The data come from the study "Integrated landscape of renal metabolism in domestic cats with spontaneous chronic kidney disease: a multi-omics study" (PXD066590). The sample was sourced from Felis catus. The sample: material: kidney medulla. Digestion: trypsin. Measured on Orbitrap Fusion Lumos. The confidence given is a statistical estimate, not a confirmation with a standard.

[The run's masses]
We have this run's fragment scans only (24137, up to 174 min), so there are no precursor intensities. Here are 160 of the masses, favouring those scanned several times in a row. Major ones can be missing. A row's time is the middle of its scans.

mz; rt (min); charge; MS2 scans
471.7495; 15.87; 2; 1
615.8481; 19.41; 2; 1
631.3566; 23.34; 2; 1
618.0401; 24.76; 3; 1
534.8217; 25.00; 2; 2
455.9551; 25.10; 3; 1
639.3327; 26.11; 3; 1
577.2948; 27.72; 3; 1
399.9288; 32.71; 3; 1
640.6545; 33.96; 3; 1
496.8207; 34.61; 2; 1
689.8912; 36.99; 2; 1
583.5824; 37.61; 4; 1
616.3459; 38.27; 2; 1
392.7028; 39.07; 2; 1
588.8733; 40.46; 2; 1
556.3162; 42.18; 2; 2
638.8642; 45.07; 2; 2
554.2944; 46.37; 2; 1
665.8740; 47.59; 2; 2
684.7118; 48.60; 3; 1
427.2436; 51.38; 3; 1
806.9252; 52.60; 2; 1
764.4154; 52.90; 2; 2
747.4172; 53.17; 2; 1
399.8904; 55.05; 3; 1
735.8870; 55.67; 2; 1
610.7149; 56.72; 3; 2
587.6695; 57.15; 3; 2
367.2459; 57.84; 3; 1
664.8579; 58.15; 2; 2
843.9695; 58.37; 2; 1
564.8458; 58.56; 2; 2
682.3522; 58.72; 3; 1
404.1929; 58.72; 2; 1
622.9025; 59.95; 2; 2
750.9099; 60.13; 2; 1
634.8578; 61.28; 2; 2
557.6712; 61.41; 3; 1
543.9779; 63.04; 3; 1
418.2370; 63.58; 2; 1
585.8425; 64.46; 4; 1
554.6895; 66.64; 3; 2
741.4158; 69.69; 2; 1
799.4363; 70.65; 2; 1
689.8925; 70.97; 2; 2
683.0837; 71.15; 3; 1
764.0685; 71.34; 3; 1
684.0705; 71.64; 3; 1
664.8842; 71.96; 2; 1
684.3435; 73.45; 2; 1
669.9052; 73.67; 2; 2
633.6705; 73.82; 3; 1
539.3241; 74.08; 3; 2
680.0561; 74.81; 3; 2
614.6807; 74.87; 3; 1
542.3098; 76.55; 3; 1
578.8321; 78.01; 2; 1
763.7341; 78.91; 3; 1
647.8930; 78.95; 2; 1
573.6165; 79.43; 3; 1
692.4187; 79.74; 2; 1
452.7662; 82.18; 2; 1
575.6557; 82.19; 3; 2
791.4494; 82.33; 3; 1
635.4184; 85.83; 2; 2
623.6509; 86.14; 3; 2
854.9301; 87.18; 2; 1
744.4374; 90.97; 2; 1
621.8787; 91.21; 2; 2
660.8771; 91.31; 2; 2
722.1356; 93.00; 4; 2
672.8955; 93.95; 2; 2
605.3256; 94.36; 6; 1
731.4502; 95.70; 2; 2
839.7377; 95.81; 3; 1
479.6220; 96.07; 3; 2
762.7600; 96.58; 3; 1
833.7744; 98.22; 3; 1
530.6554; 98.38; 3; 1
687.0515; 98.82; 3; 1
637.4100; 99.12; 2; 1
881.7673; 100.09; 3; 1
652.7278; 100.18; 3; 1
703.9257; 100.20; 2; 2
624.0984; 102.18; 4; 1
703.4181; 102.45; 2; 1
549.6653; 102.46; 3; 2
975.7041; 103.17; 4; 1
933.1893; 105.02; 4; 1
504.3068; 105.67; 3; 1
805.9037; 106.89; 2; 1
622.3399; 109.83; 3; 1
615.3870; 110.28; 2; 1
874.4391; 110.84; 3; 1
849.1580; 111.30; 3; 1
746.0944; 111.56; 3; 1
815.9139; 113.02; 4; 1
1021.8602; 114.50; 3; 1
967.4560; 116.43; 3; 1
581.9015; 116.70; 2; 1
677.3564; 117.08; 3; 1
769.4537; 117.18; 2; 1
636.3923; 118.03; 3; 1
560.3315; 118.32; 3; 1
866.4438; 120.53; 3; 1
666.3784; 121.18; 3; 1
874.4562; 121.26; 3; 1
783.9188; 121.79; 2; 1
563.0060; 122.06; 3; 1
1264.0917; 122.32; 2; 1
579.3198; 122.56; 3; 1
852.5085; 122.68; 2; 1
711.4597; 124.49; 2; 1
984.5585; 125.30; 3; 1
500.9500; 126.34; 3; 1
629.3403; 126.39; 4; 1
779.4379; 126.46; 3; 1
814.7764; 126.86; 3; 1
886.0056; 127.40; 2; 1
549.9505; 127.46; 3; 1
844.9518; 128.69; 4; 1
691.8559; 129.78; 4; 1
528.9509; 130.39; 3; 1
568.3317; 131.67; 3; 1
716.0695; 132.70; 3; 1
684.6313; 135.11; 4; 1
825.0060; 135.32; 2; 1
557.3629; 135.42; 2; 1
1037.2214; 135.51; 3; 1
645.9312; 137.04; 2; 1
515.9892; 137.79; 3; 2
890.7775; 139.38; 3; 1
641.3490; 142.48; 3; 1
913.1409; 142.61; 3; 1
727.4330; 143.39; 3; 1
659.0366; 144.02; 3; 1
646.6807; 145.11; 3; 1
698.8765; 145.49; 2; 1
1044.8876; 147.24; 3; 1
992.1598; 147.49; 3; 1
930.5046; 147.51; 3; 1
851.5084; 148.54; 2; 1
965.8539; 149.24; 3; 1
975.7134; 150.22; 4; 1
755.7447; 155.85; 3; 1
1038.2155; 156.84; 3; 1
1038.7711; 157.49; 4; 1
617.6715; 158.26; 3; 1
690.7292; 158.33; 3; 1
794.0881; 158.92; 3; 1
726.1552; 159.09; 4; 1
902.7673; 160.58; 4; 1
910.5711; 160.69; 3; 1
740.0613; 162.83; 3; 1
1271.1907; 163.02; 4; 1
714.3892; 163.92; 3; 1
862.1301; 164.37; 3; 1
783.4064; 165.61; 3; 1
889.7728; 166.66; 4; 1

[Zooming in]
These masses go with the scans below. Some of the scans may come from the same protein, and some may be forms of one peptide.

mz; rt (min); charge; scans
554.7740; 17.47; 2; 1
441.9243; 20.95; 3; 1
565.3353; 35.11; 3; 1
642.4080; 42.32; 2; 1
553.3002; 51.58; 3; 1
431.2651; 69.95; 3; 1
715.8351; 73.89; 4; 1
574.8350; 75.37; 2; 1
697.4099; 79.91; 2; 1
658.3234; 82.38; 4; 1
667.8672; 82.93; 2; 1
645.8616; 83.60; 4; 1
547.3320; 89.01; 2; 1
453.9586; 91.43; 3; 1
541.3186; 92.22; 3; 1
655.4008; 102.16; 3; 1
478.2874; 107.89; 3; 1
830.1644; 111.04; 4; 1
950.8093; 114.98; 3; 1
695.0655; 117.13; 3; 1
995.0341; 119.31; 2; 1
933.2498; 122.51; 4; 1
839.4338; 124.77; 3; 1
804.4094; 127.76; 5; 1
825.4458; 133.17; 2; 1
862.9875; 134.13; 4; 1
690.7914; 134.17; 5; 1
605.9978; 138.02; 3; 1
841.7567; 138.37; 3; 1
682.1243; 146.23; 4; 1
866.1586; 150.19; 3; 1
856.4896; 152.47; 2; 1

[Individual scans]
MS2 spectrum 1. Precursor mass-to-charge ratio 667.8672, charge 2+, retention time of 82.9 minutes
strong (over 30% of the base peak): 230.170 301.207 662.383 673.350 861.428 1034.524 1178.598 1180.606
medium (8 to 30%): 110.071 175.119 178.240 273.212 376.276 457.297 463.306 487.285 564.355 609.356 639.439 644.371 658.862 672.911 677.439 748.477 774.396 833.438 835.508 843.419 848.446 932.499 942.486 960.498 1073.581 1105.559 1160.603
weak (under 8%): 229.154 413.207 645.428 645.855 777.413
Assigned peaks:
175.119	y(1)
662.383	y(6)
777.413	y(7)
848.446	y(8)
1034.524	y(9)
301.207	b(1)
487.285	b(2)
673.350	b(4)
774.396	b(5)
861.428	b(6)
960.498	b(7)
1073.581	b(8)
1160.603	b(9)
644.371	y(6)-H2O
843.419	b(6)-H2O
942.486	b(7)-H2O
273.212	a(1)
833.438	a(6)
932.499	a(7)
658.862	parent-H2O++
230.170	cleaved tag
Candidates, best first:
#1 (tmt)-AWADTSVLSR: 99%
From: methylmalonate-semialdehyde dehydrogenase (CoA acylating) (ALDH6A1, A0ABI8AAA9)

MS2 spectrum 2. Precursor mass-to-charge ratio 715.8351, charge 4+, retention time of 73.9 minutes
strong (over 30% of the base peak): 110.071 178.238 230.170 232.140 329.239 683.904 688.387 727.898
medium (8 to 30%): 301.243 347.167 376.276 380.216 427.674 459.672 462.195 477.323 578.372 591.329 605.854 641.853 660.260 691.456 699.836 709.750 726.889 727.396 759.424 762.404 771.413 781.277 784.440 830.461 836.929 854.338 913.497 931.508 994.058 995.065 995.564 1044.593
Assigned peaks:
232.140	y(2)
347.167	y(3)
462.195	y(4)
781.277	y(7)
459.672	y(8)++
660.260	y(12)++
329.239	b(1)
688.387	b(4)
759.424	b(5)
830.461	b(6)
931.508	b(7)
1044.593	b(8)
591.329	b(9)++
641.853	b(10)++
771.413	b(13)++
836.929	b(14)++
854.338	y(8)-CH4SO
427.674	y(8)-CH4SO++
913.497	b(7)-H2O
726.889	b(12)-H2O++
762.404	b(13)-H2O++
301.243	a(1)
699.836	parent-CH4SO++++
110.071	Imm-H
230.170	cleaved tag
727.396	b(12)-H2O++ isotope
Candidates, best first:
#1 (tmt)-VPFDAATLHTSTAMAAQHGM(ox)DDDGR: 99%
From: Gelsolin (GSN, A0ABI7X3H6)

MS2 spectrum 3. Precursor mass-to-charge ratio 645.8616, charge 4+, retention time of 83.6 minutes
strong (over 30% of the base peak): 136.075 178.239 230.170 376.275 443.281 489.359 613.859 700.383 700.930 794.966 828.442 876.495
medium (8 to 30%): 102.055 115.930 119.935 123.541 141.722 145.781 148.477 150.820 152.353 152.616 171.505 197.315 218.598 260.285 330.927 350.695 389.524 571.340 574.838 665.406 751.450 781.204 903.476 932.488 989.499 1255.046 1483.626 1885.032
Assigned peaks:
376.275	y(1)
489.359	y(2)
665.406	y(11)++
700.930	y(12)++
751.450	y(13)++
794.966	y(14)++
876.495	y(15)++
443.281	b(3)
571.340	b(4)
700.383	b(5)
828.442	b(6)
989.499	b(18)++
102.055	Imm-E
136.075	Imm-Y
230.170	cleaved tag
Candidates, best first:
#1 (tmt)-AAAQEQYSTAVARGESAGLIK(tmt) picked at isotope +1: 99%
From: Inter-alpha-trypsin inhibitor heavy chain 4 (ITIH4, A0ABI7XZM6)

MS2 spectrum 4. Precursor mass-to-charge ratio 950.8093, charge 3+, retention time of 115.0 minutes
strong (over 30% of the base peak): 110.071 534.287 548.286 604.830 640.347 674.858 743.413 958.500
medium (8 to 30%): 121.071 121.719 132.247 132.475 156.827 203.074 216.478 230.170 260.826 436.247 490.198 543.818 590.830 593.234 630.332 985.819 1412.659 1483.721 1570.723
Assigned peaks:
1412.659	y(13)
1483.721	y(14)
1570.723	y(15)
630.332	b(4)
743.413	b(5)
958.500	b(8)
548.286	b(9)++
604.830	b(10)++
640.347	b(11)++
674.858	b(12)-H2O++
110.071	Imm-H
230.170	cleaved tag
Candidates, best first:
#1 (tmt)-AAEELASGHLASAFTASQEAVTSSER picked at isotope +1: 90%
From: Phosphatidylinositol glycan anchor biosynthesis class S (PIGS, A0ABI7ZIN8)

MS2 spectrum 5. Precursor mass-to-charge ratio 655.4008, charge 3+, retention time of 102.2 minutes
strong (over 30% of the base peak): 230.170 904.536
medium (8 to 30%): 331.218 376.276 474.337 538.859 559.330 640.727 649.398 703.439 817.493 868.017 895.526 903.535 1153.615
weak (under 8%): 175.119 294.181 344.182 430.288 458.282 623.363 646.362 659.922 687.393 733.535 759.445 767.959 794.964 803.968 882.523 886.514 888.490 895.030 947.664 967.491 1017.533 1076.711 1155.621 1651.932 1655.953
Assigned peaks:
376.276	y(1)
733.535	y(2)
947.664	y(4)
474.337	y(4)++
1076.711	y(5)
538.859	y(5)++
659.922	y(7)++
703.439	y(8)++
767.959	y(9)++
817.493	y(10)++
331.218	b(1)
430.288	b(2)
559.330	b(3)
646.362	b(4)
759.445	b(5)
888.490	b(6)
1017.533	b(7)
794.964	b(10)++
649.398	parent-H2O+++
344.182	internal ETL
230.170	cleaved tag
Candidates, best first:
#1 (tmt)-TVESLEETLK(tmt)K(tmt): 99%
From: Prostaglandin reductase 1 (PTGR1, A0ABI7WHF4)

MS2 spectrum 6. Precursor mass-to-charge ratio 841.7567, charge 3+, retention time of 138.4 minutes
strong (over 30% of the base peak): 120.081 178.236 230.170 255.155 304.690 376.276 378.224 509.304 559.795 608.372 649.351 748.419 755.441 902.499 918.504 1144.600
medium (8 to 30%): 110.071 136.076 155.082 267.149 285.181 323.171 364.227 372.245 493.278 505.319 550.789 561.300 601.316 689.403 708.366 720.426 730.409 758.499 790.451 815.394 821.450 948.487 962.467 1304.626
Assigned peaks:
561.300	y(5)
708.366	y(6)
821.450	y(7)
918.504	y(8)
1144.600	y(10)
1304.626	y(11)
372.245	b(2)
509.304	b(3)
255.155	b(3)++
608.372	b(4)
304.690	b(4)++
755.441	b(5)
378.224	b(5)++
559.795	b(8)++
493.278	b(7)-H2O++
550.789	b(8)-H2O++
601.316	b(9)-H2O++
110.071	Imm-H
120.081	Imm-F
230.170	cleaved tag
Candidates, best first:
#1 (tmt)-AAHVFFTDTC(cam)PEPLFSELGR: 99%
From: Syntaxin binding protein 2 (STXBP2, A0ABI8ABW8)

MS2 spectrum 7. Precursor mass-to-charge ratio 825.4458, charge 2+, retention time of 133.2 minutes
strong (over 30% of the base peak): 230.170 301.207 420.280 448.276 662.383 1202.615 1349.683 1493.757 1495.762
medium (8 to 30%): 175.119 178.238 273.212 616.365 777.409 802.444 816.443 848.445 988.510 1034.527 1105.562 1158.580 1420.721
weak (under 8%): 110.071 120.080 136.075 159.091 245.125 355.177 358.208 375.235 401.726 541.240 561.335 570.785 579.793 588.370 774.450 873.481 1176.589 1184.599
Against scan 1, the neutral mass is about 315.16 Da heavier. The peaks in common include scan 1's b(1), y(1), y(6), y(7), y(8) and y(9). Shifted by that mass: scan 1's b(2) to 802.444 (b(5) here), b(4) to 988.510 (b(7) here), b(6) to 1176.589 (b(9) here).
Assigned peaks:
175.119	y(1)
375.235	y(3)
561.335	y(5)
662.383	y(6)
777.409	y(7)
848.445	y(8)
1034.527	y(9)
1105.562	y(10)
1202.615	y(11)
1349.683	y(12)
301.207	b(1)
448.276	b(2)
616.365	b(4)
802.444	b(5)
873.481	b(6)
988.510	b(7)
1176.589	b(9)
245.125	y(2)-NH3
358.208	y(3)-NH3
1184.599	y(11)-H2O
1158.580	b(9)-H2O
273.212	a(1)
420.280	a(2)
588.370	a(4)
774.450	a(5)
816.443	parent-H2O++
355.177	internal PAW
541.240	internal PAWAD
120.080	Imm-F
159.091	Imm-W
230.170	cleaved tag
Candidates, best first:
#1 (tmt)-AFPAWADTSVLSR: 99%
From: methylmalonate-semialdehyde dehydrogenase (CoA acylating) (ALDH6A1, A0ABI8AAA9)

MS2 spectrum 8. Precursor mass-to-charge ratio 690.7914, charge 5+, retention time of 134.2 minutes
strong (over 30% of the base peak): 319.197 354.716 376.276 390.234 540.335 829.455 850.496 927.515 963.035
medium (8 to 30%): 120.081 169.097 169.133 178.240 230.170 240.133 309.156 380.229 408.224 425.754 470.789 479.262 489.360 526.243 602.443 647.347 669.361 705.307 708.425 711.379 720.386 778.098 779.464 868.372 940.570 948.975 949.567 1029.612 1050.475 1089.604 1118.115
Assigned peaks:
940.570	y(8)
470.789	y(8)++
829.455	y(15)++
927.515	y(17)++
963.035	y(18)++
1089.604	y(21)++
1118.115	y(22)++
778.098	y(23)+++
540.335	b(4)
708.425	b(6)
779.464	b(7)
850.496	b(8)
949.567	b(9)
169.097	internal AP
240.133	internal APA
309.156	internal PGPG
408.224	internal PAPAA
479.262	internal PAPAAA
120.081	Imm-F
230.170	cleaved tag
Candidates, best first:
#1 (tmt)-AAPAPAAAVPAPGPGVAPVPTGVFTDVPVSNIRR picked at isotope +1: 90%
From: Acetyltransferase component of pyruvate dehydrogenase complex (DLAT, A0ABI7ZC99)

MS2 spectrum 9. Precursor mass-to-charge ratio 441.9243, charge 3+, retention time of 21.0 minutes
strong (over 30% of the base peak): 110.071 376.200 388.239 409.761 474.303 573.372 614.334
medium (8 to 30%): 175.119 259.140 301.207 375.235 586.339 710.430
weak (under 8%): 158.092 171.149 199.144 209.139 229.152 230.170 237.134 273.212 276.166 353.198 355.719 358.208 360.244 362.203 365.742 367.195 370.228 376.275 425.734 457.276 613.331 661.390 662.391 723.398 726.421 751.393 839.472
Assigned peaks:
175.119	y(1)
276.166	y(2)
375.235	y(3)
474.303	y(4)
573.372	y(5)
710.430	y(6)
355.719	y(6)++
839.472	y(7)
301.207	b(1)
388.239	b(2)
614.334	b(4)
751.393	b(5)
376.200	b(5)++
425.734	b(6)++
158.092	y(1)-NH3
259.140	y(2)-NH3
358.208	y(3)-NH3
457.276	y(4)-NH3
370.228	b(2)-H2O
367.195	b(5)-H2O++
273.212	a(1)
360.244	a(2)
586.339	a(4)
723.398	a(5)
171.149	internal VV-CO
199.144	internal VV
209.139	internal HV-CO
237.134	internal HV
110.071	Imm-H
230.170	cleaved tag
Candidates, best first:
#1 (tmt)-ASPEHVVVTR: 99%
From: Inter-alpha-trypsin inhibitor heavy chain 4 (ITIH4, A0ABI7XZM6)

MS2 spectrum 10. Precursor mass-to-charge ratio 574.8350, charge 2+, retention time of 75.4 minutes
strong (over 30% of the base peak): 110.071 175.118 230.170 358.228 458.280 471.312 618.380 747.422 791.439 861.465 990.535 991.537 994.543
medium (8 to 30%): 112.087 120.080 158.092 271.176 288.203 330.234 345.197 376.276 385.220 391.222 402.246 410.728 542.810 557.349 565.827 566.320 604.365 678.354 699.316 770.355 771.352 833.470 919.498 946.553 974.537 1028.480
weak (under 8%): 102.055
Assigned peaks:
175.118	y(1)
288.203	y(2)
402.246	y(3)
678.354	y(5)
791.439	y(6)
358.228	b(1)
471.312	b(2)
618.380	b(3)
747.422	b(4)
861.465	b(5)
158.092	y(1)-NH3
271.176	y(2)-NH3
385.220	y(3)-NH3
330.234	a(1)
833.470	a(5)
565.827	parent-H2O++
566.320	parent-NH3++
102.055	Imm-E
112.087	Imm-R-NH3
120.080	Imm-F
230.170	cleaved tag
Candidates, best first:
#1 (tmt)-QLFENLR: 99%
From: Phosphoglucomutase 2 (PGM2, A0ABI7YVM4)

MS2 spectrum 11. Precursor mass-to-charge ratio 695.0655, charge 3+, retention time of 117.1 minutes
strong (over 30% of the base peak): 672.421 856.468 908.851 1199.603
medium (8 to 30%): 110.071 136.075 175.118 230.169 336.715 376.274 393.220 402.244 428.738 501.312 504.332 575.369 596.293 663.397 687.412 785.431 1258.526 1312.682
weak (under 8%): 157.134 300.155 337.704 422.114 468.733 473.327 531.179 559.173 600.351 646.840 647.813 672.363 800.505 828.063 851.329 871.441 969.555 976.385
Assigned peaks:
376.274	y(1)
504.332	y(2)
575.369	y(3)
672.421	y(4)
336.715	y(4)++
600.351	b(3)
785.431	b(5)
856.468	b(6)
969.555	b(7)
1199.603	b(9)
1312.682	b(10)
300.155	internal AID
230.169	cleaved tag
Candidates, best first:
#1 (tmt)-LEQGQAIDDLVPAQK(tmt): 99%
From: Creatine kinase B-type (CKB, A0ABI7XBY7)

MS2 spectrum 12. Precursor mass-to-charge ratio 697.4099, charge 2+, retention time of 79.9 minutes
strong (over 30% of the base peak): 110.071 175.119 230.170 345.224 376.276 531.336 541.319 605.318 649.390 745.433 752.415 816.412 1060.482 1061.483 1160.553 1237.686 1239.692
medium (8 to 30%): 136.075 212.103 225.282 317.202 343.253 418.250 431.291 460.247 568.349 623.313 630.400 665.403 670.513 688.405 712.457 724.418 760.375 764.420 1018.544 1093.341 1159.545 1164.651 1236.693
Assigned peaks:
376.276	y(1)
649.390	y(3)
764.420	y(4)
317.202	b(1)
418.250	b(2)
531.336	b(3)
630.400	b(4)
745.433	b(5)
1018.544	b(7)
688.405	parent-H2O++
230.170	cleaved tag
Candidates, best first:
#1 (tmt)-STIVDC(cam)LK(tmt): 99%
From: AP-1 complex subunit gamma (AP1G1, A0ABI7WC05)
Likely also present: (tmt)-IM(ox)DPNIVGNEHYDVAR/3 at m/z 696.68, with y(1) 175.119, y(3) 345.224, b(3) 605.318, y(5) 623.313, y(6) 760.375, b(5) 816.412, y(9) 1060.482, y(10) 1159.545

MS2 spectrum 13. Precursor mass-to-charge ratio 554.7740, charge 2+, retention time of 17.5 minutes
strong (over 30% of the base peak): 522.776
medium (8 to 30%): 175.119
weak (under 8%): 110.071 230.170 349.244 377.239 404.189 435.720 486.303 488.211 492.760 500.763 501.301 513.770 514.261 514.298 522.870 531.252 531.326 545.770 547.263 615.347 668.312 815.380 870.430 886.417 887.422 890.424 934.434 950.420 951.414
Assigned peaks:
175.119	y(1)
377.239	b(1)
514.298	b(2)
615.347	b(3)
934.434	b(6)
531.252	y(5)-CH4SO
668.312	y(6)-CH4SO
870.430	b(6)-CH4SO
349.244	a(1)
486.303	a(2)
522.776	parent-CH4SO++
545.770	parent-H2O++
110.071	Imm-H
230.170	cleaved tag
Candidates, best first:
#1 (tmt)-FHTM(ox)GDR: 98%
From: Inter-alpha-trypsin inhibitor heavy chain 4 (ITIH4, A0ABI7XZM6)

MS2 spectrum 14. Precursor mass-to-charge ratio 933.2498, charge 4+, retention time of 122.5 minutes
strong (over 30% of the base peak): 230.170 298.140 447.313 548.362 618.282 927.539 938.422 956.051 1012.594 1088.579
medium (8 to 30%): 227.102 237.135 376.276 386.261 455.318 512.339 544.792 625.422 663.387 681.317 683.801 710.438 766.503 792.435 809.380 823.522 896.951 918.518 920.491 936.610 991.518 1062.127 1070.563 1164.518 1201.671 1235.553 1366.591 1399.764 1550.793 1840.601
Assigned peaks:
376.276	y(1)
447.313	y(2)
548.362	y(3)
663.387	y(4)
792.435	y(5)
920.491	y(7)
991.518	y(8)
1088.579	y(9)
544.792	y(9)++
1201.671	y(10)
1399.764	y(12)
927.539	y(14)++
956.051	y(15)++
1012.594	y(16)++
1062.127	y(17)++
237.135	b(2)
681.317	b(6)
809.380	b(8)
938.422	b(9)
1164.518	b(11)
1235.553	b(12)
618.282	b(12)++
1366.591	b(13)
683.801	b(13)++
1070.563	y(9)-H2O
227.102	internal EP
298.140	internal AEP
455.318	internal PK(tmt)
512.339	internal GPK(tmt)
625.422	internal LGPK(tmt)
766.503	internal PK(tmt)PTL
230.170	cleaved tag
Candidates, best first:
#1 VHVSEEGAEPEAMLQVLGPK(tmt)PTLPAGAEDTAK(tmt): 99%
From: Gelsolin (GSN, A0ABI7X3H6)

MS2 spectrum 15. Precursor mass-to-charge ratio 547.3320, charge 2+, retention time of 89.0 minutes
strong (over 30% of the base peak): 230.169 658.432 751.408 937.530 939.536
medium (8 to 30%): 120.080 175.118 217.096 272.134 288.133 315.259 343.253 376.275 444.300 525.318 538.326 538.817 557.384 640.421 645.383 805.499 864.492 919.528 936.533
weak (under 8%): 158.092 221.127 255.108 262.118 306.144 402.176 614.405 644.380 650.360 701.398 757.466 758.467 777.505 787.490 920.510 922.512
Assigned peaks:
175.118	y(1)
650.360	y(5)
751.408	y(6)
343.253	b(1)
444.300	b(2)
557.384	b(3)
658.432	b(4)
805.499	b(5)
158.092	y(1)-NH3
272.134	y(2)-NH3
640.421	b(4)-H2O
787.490	b(5)-H2O
315.259	a(1)
777.505	a(5)
538.326	parent-H2O++
538.817	parent-NH3++
262.118	internal FN
120.080	Imm-F
230.169	cleaved tag
Candidates, best first:
#1 (tmt)-LTLTFNR: 99%
From: ATP synthase subunit gamma (ATP5F1C, A0ABI7YGW2)

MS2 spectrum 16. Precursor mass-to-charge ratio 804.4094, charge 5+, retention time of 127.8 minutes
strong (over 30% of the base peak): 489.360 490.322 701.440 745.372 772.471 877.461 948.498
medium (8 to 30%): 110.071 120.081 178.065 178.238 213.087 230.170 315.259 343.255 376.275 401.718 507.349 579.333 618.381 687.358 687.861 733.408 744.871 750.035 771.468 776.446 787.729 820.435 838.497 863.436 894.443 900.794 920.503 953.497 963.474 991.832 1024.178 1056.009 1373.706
Assigned peaks:
376.275	y(1)
489.360	y(2)
701.440	y(4)
838.497	y(5)
1373.706	y(9)
687.358	y(9)++
744.871	y(10)++
894.443	y(13)++
900.794	y(21)+++
991.832	y(24)+++
1024.178	y(25)+++
343.255	b(1)
490.322	b(2)
618.381	b(3)
733.408	b(4)
820.435	b(5)
877.461	b(6)
948.498	b(7)
315.259	a(1)
920.503	a(7)
213.087	internal PD
110.071	Imm-H
120.081	Imm-F
230.170	cleaved tag
687.861	y(9)++ isotope
745.372	y(10)++ isotope
Candidates, best first:
#1 (tmt)-LFQDSGAPDGTLNIIHGQHEAVN(deam)FIC(cam)DHPDIK(tmt): 85%
#2 (tmt)-LFQDSGAPDGTLN(deam)IIHGQHEAVNFIC(cam)DHPDIK(tmt): 5%
Same sequence; the site is what is uncertain.
From: methylmalonate-semialdehyde dehydrogenase (CoA acylating) (ALDH6A1, A0ABI8AAA9)

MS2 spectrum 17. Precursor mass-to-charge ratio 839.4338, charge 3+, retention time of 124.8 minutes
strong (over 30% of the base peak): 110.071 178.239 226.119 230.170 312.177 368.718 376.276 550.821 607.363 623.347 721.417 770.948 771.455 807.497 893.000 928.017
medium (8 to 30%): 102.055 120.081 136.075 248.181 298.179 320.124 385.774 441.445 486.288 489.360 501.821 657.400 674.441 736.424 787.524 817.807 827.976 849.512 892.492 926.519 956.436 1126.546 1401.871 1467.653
Assigned peaks:
956.436	y(7)
1126.546	y(9)
1467.653	y(12)
486.288	b(3)
623.347	b(4)
312.177	b(4)++
736.424	b(5)
368.718	b(5)++
849.512	b(6)
102.055	Imm-E
110.071	Imm-H
120.081	Imm-F
136.075	Imm-Y
230.170	cleaved tag
Candidates, best first:
#1 (tmt)-QGAHIIVTPEDGIYGWNFNR: 90%
From: Pantetheinase (VNN1, A0ABI7XA64)

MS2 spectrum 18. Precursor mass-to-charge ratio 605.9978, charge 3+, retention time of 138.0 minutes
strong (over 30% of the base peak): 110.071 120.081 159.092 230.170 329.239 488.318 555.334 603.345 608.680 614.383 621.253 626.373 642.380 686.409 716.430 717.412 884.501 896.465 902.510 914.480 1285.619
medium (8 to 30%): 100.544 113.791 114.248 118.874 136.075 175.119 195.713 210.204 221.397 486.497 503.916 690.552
Assigned peaks:
175.119	y(1)
488.318	y(4)
603.345	y(5)
716.430	y(6)
902.510	y(7)
329.239	b(1)
555.334	b(3)
626.373	b(4)
914.480	b(7)
884.501	y(7)-H2O
896.465	b(7)-H2O
159.092	Imm-W
230.170	cleaved tag
Candidates, best first:
#1 (tmt)-VPEANSSWLDTVIR: 99%
From: Acetyltransferase component of pyruvate dehydrogenase complex (DLAT, A0ABI7ZC99)

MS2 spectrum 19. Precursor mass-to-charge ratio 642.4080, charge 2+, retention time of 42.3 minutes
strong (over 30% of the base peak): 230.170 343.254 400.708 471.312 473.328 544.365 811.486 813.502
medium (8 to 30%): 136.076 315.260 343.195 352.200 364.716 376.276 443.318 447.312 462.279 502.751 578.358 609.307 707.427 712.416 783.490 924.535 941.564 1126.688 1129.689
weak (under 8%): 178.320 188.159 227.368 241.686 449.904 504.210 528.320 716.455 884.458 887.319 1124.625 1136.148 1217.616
Assigned peaks:
376.276	y(1)
473.328	y(2)
716.455	y(5)
813.502	y(6)
941.564	y(7)
343.254	b(1)
471.312	b(2)
712.416	b(5)
811.486	b(6)
924.535	y(7)-NH3
462.279	y(7)-H2O++
315.260	a(1)
443.318	a(2)
783.490	a(6)
230.170	cleaved tag
Candidates, best first:
#1 (tmt)-LQPGSVPK(tmt): 99%
From: Calponin (CNN2, A0ABI8A900)

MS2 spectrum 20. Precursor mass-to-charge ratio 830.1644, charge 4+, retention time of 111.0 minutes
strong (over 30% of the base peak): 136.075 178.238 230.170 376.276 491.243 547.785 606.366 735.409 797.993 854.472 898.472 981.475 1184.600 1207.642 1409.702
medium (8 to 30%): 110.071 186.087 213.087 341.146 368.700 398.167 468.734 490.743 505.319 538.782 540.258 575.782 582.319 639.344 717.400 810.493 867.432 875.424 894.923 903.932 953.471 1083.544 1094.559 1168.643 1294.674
Assigned peaks:
376.276	y(1)
505.319	y(2)
606.366	y(3)
735.409	y(4)
898.472	y(5)
1083.544	y(7)
1184.600	y(8)
582.319	b(3)
639.344	b(4)
368.700	b(5)++
867.432	b(6)
981.475	b(7)
491.243	b(7)++
1094.559	b(8)
547.785	b(8)++
1207.642	b(9)
1294.674	b(10)
1409.702	b(11)
875.424	b(14)++
903.932	b(15)++
953.471	b(16)++
717.400	y(4)-H2O
538.782	b(8)-H2O++
894.923	b(15)-H2O++
186.087	internal QG
213.087	internal DP
341.146	internal PDQ
398.167	internal PDQG
110.071	Imm-H
136.075	Imm-Y
230.170	cleaved tag
Candidates, best first:
#1 (tmt)-HSQGPMNLLSDPDQGVEVTGQYETEK(tmt): 99%
From: Inter-alpha-trypsin inhibitor heavy chain 4 (ITIH4, A0ABI7XZM6)

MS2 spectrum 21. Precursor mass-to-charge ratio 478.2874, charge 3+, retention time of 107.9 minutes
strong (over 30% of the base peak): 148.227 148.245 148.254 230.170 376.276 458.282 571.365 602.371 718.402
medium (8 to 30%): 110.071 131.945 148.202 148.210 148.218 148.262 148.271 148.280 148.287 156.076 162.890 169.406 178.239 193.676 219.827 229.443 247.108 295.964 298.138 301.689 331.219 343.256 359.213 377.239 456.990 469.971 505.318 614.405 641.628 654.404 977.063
Assigned peaks:
376.276	y(1)
505.318	y(2)
602.371	y(3)
301.689	y(3)++
458.282	b(2)
571.365	b(3)
718.402	b(4)
654.404	b(4)-CH4SO
230.170	cleaved tag
Candidates, best first:
#1 (tmt)-VELM(ox)LPEK(tmt): 99%
From: Mitochondrial pyruvate carrier (MPC2, A0ABI7WJH7)

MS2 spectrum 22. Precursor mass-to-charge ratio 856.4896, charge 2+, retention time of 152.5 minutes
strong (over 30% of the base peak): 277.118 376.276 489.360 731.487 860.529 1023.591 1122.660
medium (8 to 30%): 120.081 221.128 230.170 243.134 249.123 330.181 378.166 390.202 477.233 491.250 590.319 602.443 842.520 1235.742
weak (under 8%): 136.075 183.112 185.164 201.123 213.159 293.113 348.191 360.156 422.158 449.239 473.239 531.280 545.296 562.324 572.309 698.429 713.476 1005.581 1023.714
Assigned peaks:
376.276	y(1)
489.360	y(2)
602.443	y(3)
731.487	y(4)
860.529	y(5)
1023.591	y(6)
1122.660	y(7)
1235.742	y(8)
201.123	b(2)
348.191	b(3)
477.233	b(4)
590.319	b(5)
713.476	y(4)-H2O
842.520	y(5)-H2O
1005.581	y(6)-H2O
183.112	b(2)-H2O
330.181	b(3)-H2O
572.309	b(5)-H2O
449.239	a(4)
562.324	a(5)
185.164	internal LV-CO
213.159	internal LV
221.128	internal TF-CO
243.134	internal EL
249.123	internal TF
277.118	internal FE
293.113	internal YE
360.156	internal TFE-H2O
378.166	internal TFE
390.202	internal FEL
422.158	internal YEE
491.250	internal TFEL
120.081	Imm-F
136.075	Imm-Y
230.170	cleaved tag
Candidates, best first:
#1 VTFELVYEELLK(tmt): 99%
From: Inter-alpha-trypsin inhibitor heavy chain 4 (ITIH4, A0ABI7XZM6)

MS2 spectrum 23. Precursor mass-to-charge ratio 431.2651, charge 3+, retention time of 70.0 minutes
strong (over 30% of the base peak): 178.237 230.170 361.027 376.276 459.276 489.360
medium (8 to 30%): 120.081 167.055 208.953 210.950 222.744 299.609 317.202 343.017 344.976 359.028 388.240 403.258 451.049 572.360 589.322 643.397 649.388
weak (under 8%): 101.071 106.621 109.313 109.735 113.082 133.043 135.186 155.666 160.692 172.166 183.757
Assigned peaks:
376.276	y(1)
489.360	y(2)
649.388	y(3)
388.240	b(2)
459.276	b(3)
572.360	b(4)
643.397	b(5)
133.043	Imm-C(cam)
230.170	cleaved tag
Candidates, best first:
#1 (tmt)-ASALAC(cam)LK(tmt): 98%
From: Acetyltransferase component of pyruvate dehydrogenase complex (DLAT, A0ABI7ZC99)

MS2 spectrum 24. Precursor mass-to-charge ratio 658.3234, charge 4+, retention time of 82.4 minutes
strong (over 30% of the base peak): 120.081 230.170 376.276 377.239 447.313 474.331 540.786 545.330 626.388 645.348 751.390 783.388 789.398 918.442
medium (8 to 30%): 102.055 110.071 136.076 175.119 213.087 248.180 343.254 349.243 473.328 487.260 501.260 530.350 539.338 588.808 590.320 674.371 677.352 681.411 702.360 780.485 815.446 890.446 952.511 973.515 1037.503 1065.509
Assigned peaks:
376.276	y(1)
447.313	y(2)
677.352	y(10)++
783.388	y(12)++
377.239	b(1)
545.330	b(3)
674.371	b(4)
789.398	b(5)
918.442	b(6)
1065.509	b(7)
530.350	y(3)-CH4SO
645.348	y(10)-CH4SO++
751.390	y(12)-CH4SO++
349.243	a(1)
890.446	a(6)
213.087	internal PD
102.055	Imm-E
110.071	Imm-H
120.081	Imm-F
230.170	cleaved tag
Candidates, best first:
#1 (tmt)-FPAEDEFPDLSGHNNHM(ox)AK(tmt): 99%
From: Creatine kinase B-type (CKB, A0ABI7XBY7)
Likely also present: (tmt)-TNEQIHQLVAAYK(tmt)/3 at m/z 658.38, with y(2) 539.338, y(4) 681.411, b(4) 702.360, y(5) 780.485, b(5) 815.446, b(6) 952.511

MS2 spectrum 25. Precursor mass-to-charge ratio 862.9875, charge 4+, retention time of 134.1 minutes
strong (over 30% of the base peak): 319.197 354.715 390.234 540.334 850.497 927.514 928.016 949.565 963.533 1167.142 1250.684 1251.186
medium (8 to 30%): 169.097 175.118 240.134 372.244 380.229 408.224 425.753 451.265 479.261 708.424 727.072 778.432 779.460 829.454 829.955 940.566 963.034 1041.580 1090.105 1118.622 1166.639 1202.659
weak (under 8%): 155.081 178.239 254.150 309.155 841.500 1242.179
Assigned peaks:
175.118	y(1)
841.500	y(7)
940.566	y(8)
829.454	y(15)++
927.514	y(17)++
963.034	y(18)++
1166.639	y(23)++
1250.684	y(25)++
372.244	b(2)
540.334	b(4)
708.424	b(6)
779.460	b(7)
850.497	b(8)
949.565	b(9)
1242.179	y(25)-NH3++
240.134	internal APA
254.150	internal PGV
309.155	internal PGPG
408.224	internal PAPAA
479.261	internal PAPAAA
829.955	y(15)++ isotope
928.016	y(17)++ isotope
1167.142	y(23)++ isotope
Candidates, best first:
#1 (tmt)-AAPAPAAAVPAPGPGVAPVPTGVFTDVPVSNIRR: 90%
From: Acetyltransferase component of pyruvate dehydrogenase complex (DLAT, A0ABI7ZC99)

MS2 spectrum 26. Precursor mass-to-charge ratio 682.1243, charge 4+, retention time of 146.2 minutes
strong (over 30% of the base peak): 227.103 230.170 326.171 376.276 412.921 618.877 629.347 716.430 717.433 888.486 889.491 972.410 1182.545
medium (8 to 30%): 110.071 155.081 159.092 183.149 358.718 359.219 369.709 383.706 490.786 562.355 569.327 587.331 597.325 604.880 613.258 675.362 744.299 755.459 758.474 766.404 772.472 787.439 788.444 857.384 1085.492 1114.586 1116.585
Assigned peaks:
613.258	y(4)
744.299	y(5)
857.384	y(6)
972.410	y(7)
1085.492	y(8)
1182.545	y(9)
629.347	b(4)
766.404	b(5)
383.706	b(5)++
618.877	b(7)++
412.921	b(7)+++
772.472	b(10)++
326.171	internal PLD
110.071	Imm-H
230.170	cleaved tag
Candidates, best first:
#1 (tmt)-LDGNHLK(tmt)PPIPLDLMMC(cam)FR: 99%
From: LRRNT domain-containing protein (PRELP, A0ABI7XYS0)

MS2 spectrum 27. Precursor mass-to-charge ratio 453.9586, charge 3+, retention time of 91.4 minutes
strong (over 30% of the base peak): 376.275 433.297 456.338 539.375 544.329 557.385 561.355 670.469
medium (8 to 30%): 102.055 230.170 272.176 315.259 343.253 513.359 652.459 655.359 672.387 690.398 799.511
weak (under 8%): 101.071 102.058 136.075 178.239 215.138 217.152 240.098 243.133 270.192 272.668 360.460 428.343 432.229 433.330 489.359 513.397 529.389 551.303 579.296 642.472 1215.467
Assigned peaks:
376.275	y(1)
433.297	y(2)
217.152	y(2)++
561.355	y(3)
690.398	y(4)
343.253	b(1)
456.338	b(2)
557.385	b(3)
670.469	b(4)
799.511	b(5)
544.329	y(3)-NH3
272.668	y(3)-NH3++
672.387	y(4)-H2O
539.375	b(3)-H2O
652.459	b(4)-H2O
315.259	a(1)
428.343	a(2)
529.389	a(3)
642.472	a(4)
215.138	internal IT
243.133	internal LE
101.071	Imm-Q
102.055	Imm-E
230.170	cleaved tag
Candidates, best first:
#1 (tmt)-LITLEQGK(tmt): 99%
From: methylmalonate-semialdehyde dehydrogenase (CoA acylating) (ALDH6A1, A0ABI8AAA9)

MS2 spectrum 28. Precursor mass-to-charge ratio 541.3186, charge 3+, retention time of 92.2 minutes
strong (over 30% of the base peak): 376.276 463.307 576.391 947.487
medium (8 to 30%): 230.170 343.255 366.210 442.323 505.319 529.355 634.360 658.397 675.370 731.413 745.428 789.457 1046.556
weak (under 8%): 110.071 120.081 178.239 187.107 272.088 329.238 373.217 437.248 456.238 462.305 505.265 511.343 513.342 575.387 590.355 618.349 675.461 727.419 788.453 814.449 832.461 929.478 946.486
Assigned peaks:
376.276	y(1)
463.307	y(2)
576.391	y(3)
675.461	y(4)
343.255	b(1)
442.323	b(2)
529.355	b(3)
658.397	b(4)
745.428	b(5)
832.461	b(6)
947.487	b(7)
1046.556	b(8)
511.343	b(3)-H2O
727.419	b(5)-H2O
814.449	b(6)-H2O
929.478	b(7)-H2O
187.107	internal VS
230.170	cleaved tag
Candidates, best first:
#1 (tmt)-LVSESSDVLSK(tmt): 99%
From: Keratin, type II cytoskeletal 8 (KRT8, A0ABI8AMH6) (or a close relative)

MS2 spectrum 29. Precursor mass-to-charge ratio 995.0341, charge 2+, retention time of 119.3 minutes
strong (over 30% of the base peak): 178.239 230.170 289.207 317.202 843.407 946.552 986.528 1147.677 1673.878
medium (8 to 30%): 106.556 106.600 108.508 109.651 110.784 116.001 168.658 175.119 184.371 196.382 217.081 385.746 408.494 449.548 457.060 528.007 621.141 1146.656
Assigned peaks:
175.119	y(1)
946.552	y(8)
1146.656	y(10)
317.202	b(1)
843.407	b(6)
289.207	a(1)
986.528	parent-NH3++
230.170	cleaved tag
Candidates, best first:
#1 (tmt)-SPGQEDTVLNGNFIIR: 90%
From: Inter-alpha-trypsin inhibitor heavy chain 4 (ITIH4, A0ABI7XZM6)

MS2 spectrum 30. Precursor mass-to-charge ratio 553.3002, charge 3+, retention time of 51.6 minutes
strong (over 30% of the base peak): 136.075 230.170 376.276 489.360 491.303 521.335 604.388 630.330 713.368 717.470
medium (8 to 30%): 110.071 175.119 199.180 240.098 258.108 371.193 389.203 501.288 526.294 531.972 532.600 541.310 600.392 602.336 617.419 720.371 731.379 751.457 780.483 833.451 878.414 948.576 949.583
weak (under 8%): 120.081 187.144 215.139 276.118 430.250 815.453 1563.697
Assigned peaks:
376.276	y(1)
489.360	y(2)
617.419	y(3)
780.483	y(4)
430.250	b(2)
501.288	b(3)
630.330	b(4)
731.379	b(5)
878.414	b(6)
600.392	y(3)-NH3
713.368	b(5)-H2O
602.336	a(4)
531.972	parent-CH4SO+++
136.075	Imm-Y
230.170	cleaved tag
Candidates, best first:
#1 (tmt)-AEAETM(ox)YQIK(tmt): 99%
From: Keratin, type II cytoskeletal 8 (KRT8, A0ABI8AMH6) (or a close relative)

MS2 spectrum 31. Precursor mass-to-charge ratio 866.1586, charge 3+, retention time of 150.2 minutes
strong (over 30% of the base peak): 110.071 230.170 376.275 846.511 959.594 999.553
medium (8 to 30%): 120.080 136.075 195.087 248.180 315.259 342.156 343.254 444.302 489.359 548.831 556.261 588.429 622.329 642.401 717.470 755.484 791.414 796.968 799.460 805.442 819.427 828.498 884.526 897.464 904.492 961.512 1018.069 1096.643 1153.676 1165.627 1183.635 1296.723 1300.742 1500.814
Assigned peaks:
376.275	y(1)
489.359	y(2)
588.429	y(3)
717.470	y(4)
846.511	y(5)
959.594	y(6)
548.831	y(7)++
1153.676	y(8)
1300.742	y(9)
799.460	y(12)++
343.254	b(1)
444.302	b(2)
642.401	b(4)
755.484	b(5)
884.526	b(6)
999.553	b(7)
1183.635	b(9)
1296.723	b(10)
1500.814	b(12)
828.498	y(5)-H2O
1165.627	b(9)-H2O
315.259	a(1)
195.087	internal GH
342.156	internal FGH
556.261	internal PTIED
110.071	Imm-H
120.080	Imm-F
230.170	cleaved tag
Candidates, best first:
#1 (tmt)-ITPTIEDPSIFGHIEEVLK(tmt): 99%
From: Acyl-CoA synthetase short-chain family member 3, mitochondrial (ACSS3, A0ABI7XHX6)

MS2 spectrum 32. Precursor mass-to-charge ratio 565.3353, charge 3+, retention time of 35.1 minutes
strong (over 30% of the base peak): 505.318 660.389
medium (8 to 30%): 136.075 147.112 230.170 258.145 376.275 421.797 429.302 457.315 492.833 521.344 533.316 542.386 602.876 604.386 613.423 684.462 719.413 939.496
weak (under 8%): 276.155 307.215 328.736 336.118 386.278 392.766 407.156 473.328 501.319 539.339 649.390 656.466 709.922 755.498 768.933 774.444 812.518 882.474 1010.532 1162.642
Assigned peaks:
376.275	y(1)
505.318	y(2)
604.386	y(3)
719.413	y(4)
882.474	y(5)
939.496	y(6)
1010.532	y(7)
429.302	b(2)
542.386	b(3)
613.423	b(4)
307.215	b(4)++
684.462	b(5)
755.498	b(6)
812.518	b(7)
656.466	a(5)
336.118	internal GYD
407.156	internal AGYD
136.075	Imm-Y
230.170	cleaved tag
Candidates, best first:
#1 K(tmt)ALAAAGYDVEK(tmt): 90%
#2 (tmt)-KALAAAGYDVEK(tmt): 10%
Same sequence; the site is what is uncertain.
From: H15 domain-containing protein (H1-3, A0ABI7Y5R8)

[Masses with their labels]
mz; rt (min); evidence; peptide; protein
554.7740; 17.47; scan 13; (tmt)-FHTM(ox)GDR; ITIH4
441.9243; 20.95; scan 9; (tmt)-ASPEHVVVTR; ITIH4
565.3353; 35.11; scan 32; K(tmt)ALAAAGYDVEK(tmt) (site uncertain); H1-3
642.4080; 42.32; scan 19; (tmt)-LQPGSVPK(tmt); CNN2
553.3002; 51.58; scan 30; (tmt)-AEAETM(ox)YQIK(tmt); KRT8 (or a close relative)
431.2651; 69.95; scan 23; (tmt)-ASALAC(cam)LK(tmt); DLAT
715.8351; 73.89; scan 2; (tmt)-VPFDAATLHTSTAMAAQHGM(ox)DDDGR; GSN
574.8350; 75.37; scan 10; (tmt)-QLFENLR; PGM2
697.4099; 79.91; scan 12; (tmt)-STIVDC(cam)LK(tmt); AP1G1
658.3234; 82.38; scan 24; (tmt)-FPAEDEFPDLSGHNNHM(ox)AK(tmt); CKB
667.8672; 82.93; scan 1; (tmt)-AWADTSVLSR; ALDH6A1
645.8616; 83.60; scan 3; (tmt)-AAAQEQYSTAVARGESAGLIK(tmt) picked at isotope +1; ITIH4
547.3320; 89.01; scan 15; (tmt)-LTLTFNR; ATP5F1C
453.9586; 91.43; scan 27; (tmt)-LITLEQGK(tmt); ALDH6A1
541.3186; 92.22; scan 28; (tmt)-LVSESSDVLSK(tmt); KRT8 (or a close relative)
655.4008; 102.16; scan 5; (tmt)-TVESLEETLK(tmt)K(tmt); PTGR1
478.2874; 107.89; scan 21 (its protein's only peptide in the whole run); (tmt)-VELM(ox)LPEK(tmt); MPC2 (rests on one peptide)
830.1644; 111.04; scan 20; (tmt)-HSQGPMNLLSDPDQGVEVTGQYETEK(tmt); ITIH4
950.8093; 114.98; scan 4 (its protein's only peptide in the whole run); (tmt)-AAEELASGHLASAFTASQEAVTSSER picked at isotope +1; PIGS (rests on one peptide)
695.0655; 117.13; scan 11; (tmt)-LEQGQAIDDLVPAQK(tmt); CKB
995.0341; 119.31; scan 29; (tmt)-SPGQEDTVLNGNFIIR; ITIH4
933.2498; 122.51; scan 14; VHVSEEGAEPEAMLQVLGPK(tmt)PTLPAGAEDTAK(tmt); GSN
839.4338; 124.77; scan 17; (tmt)-QGAHIIVTPEDGIYGWNFNR; VNN1
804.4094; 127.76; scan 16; (tmt)-LFQDSGAPDGTLNIIHGQHEAVN(deam)FIC(cam)DHPDIK(tmt) (site uncertain); ALDH6A1
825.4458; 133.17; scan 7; (tmt)-AFPAWADTSVLSR; ALDH6A1
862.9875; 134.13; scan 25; (tmt)-AAPAPAAAVPAPGPGVAPVPTGVFTDVPVSNIRR; DLAT
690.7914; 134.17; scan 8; (tmt)-AAPAPAAAVPAPGPGVAPVPTGVFTDVPVSNIRR picked at isotope +1; DLAT
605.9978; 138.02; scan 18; (tmt)-VPEANSSWLDTVIR; DLAT
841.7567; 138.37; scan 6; (tmt)-AAHVFFTDTC(cam)PEPLFSELGR; STXBP2
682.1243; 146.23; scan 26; (tmt)-LDGNHLK(tmt)PPIPLDLMMC(cam)FR; PRELP
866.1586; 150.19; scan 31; (tmt)-ITPTIEDPSIFGHIEEVLK(tmt); ACSS3
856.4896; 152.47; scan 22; VTFELVYEELLK(tmt); ITIH4

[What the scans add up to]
- Scans 1, 7, 16 and 27: 4 peptides of methylmalonate-semialdehyde dehydrogenase (CoA acylating) (ALDH6A1, A0ABI8AAA9). These scans cover residues 124-136, 157-164 and 259-290 of its 570 residues.
- Scans 2 and 14: 2 peptides of Gelsolin (GSN, A0ABI7X3H6). These scans cover residues 267-298 and 429-453 of its 791 residues.
- Scans 3, 9, 13, 20, 22 and 29: 6 peptides of Inter-alpha-trypsin inhibitor heavy chain 4 (ITIH4, A0ABI7XZM6). These scans cover residues 154-174, 195-206, 279-294, 681-687, 810-835 and 854-863 of its 988 residues.
- Scans 8, 18, 23 and 25: 3 peptides of Acetyltransferase component of pyruvate dehydrogenase complex (DLAT, A0ABI7ZC99). These scans cover residues 397-430 and 483-504 of its 647 residues.
- Scans 11 and 24: 2 peptides of Creatine kinase B-type (CKB, A0ABI7XBY7). These scans cover residues 97-115 and 450-464 of its 464 residues.
- Scans 28 and 30: 2 peptides of Keratin, type II cytoskeletal 8 (KRT8, A0ABI8AMH6). These scans cover residues 321-330 and 518-528 of its 528 residues.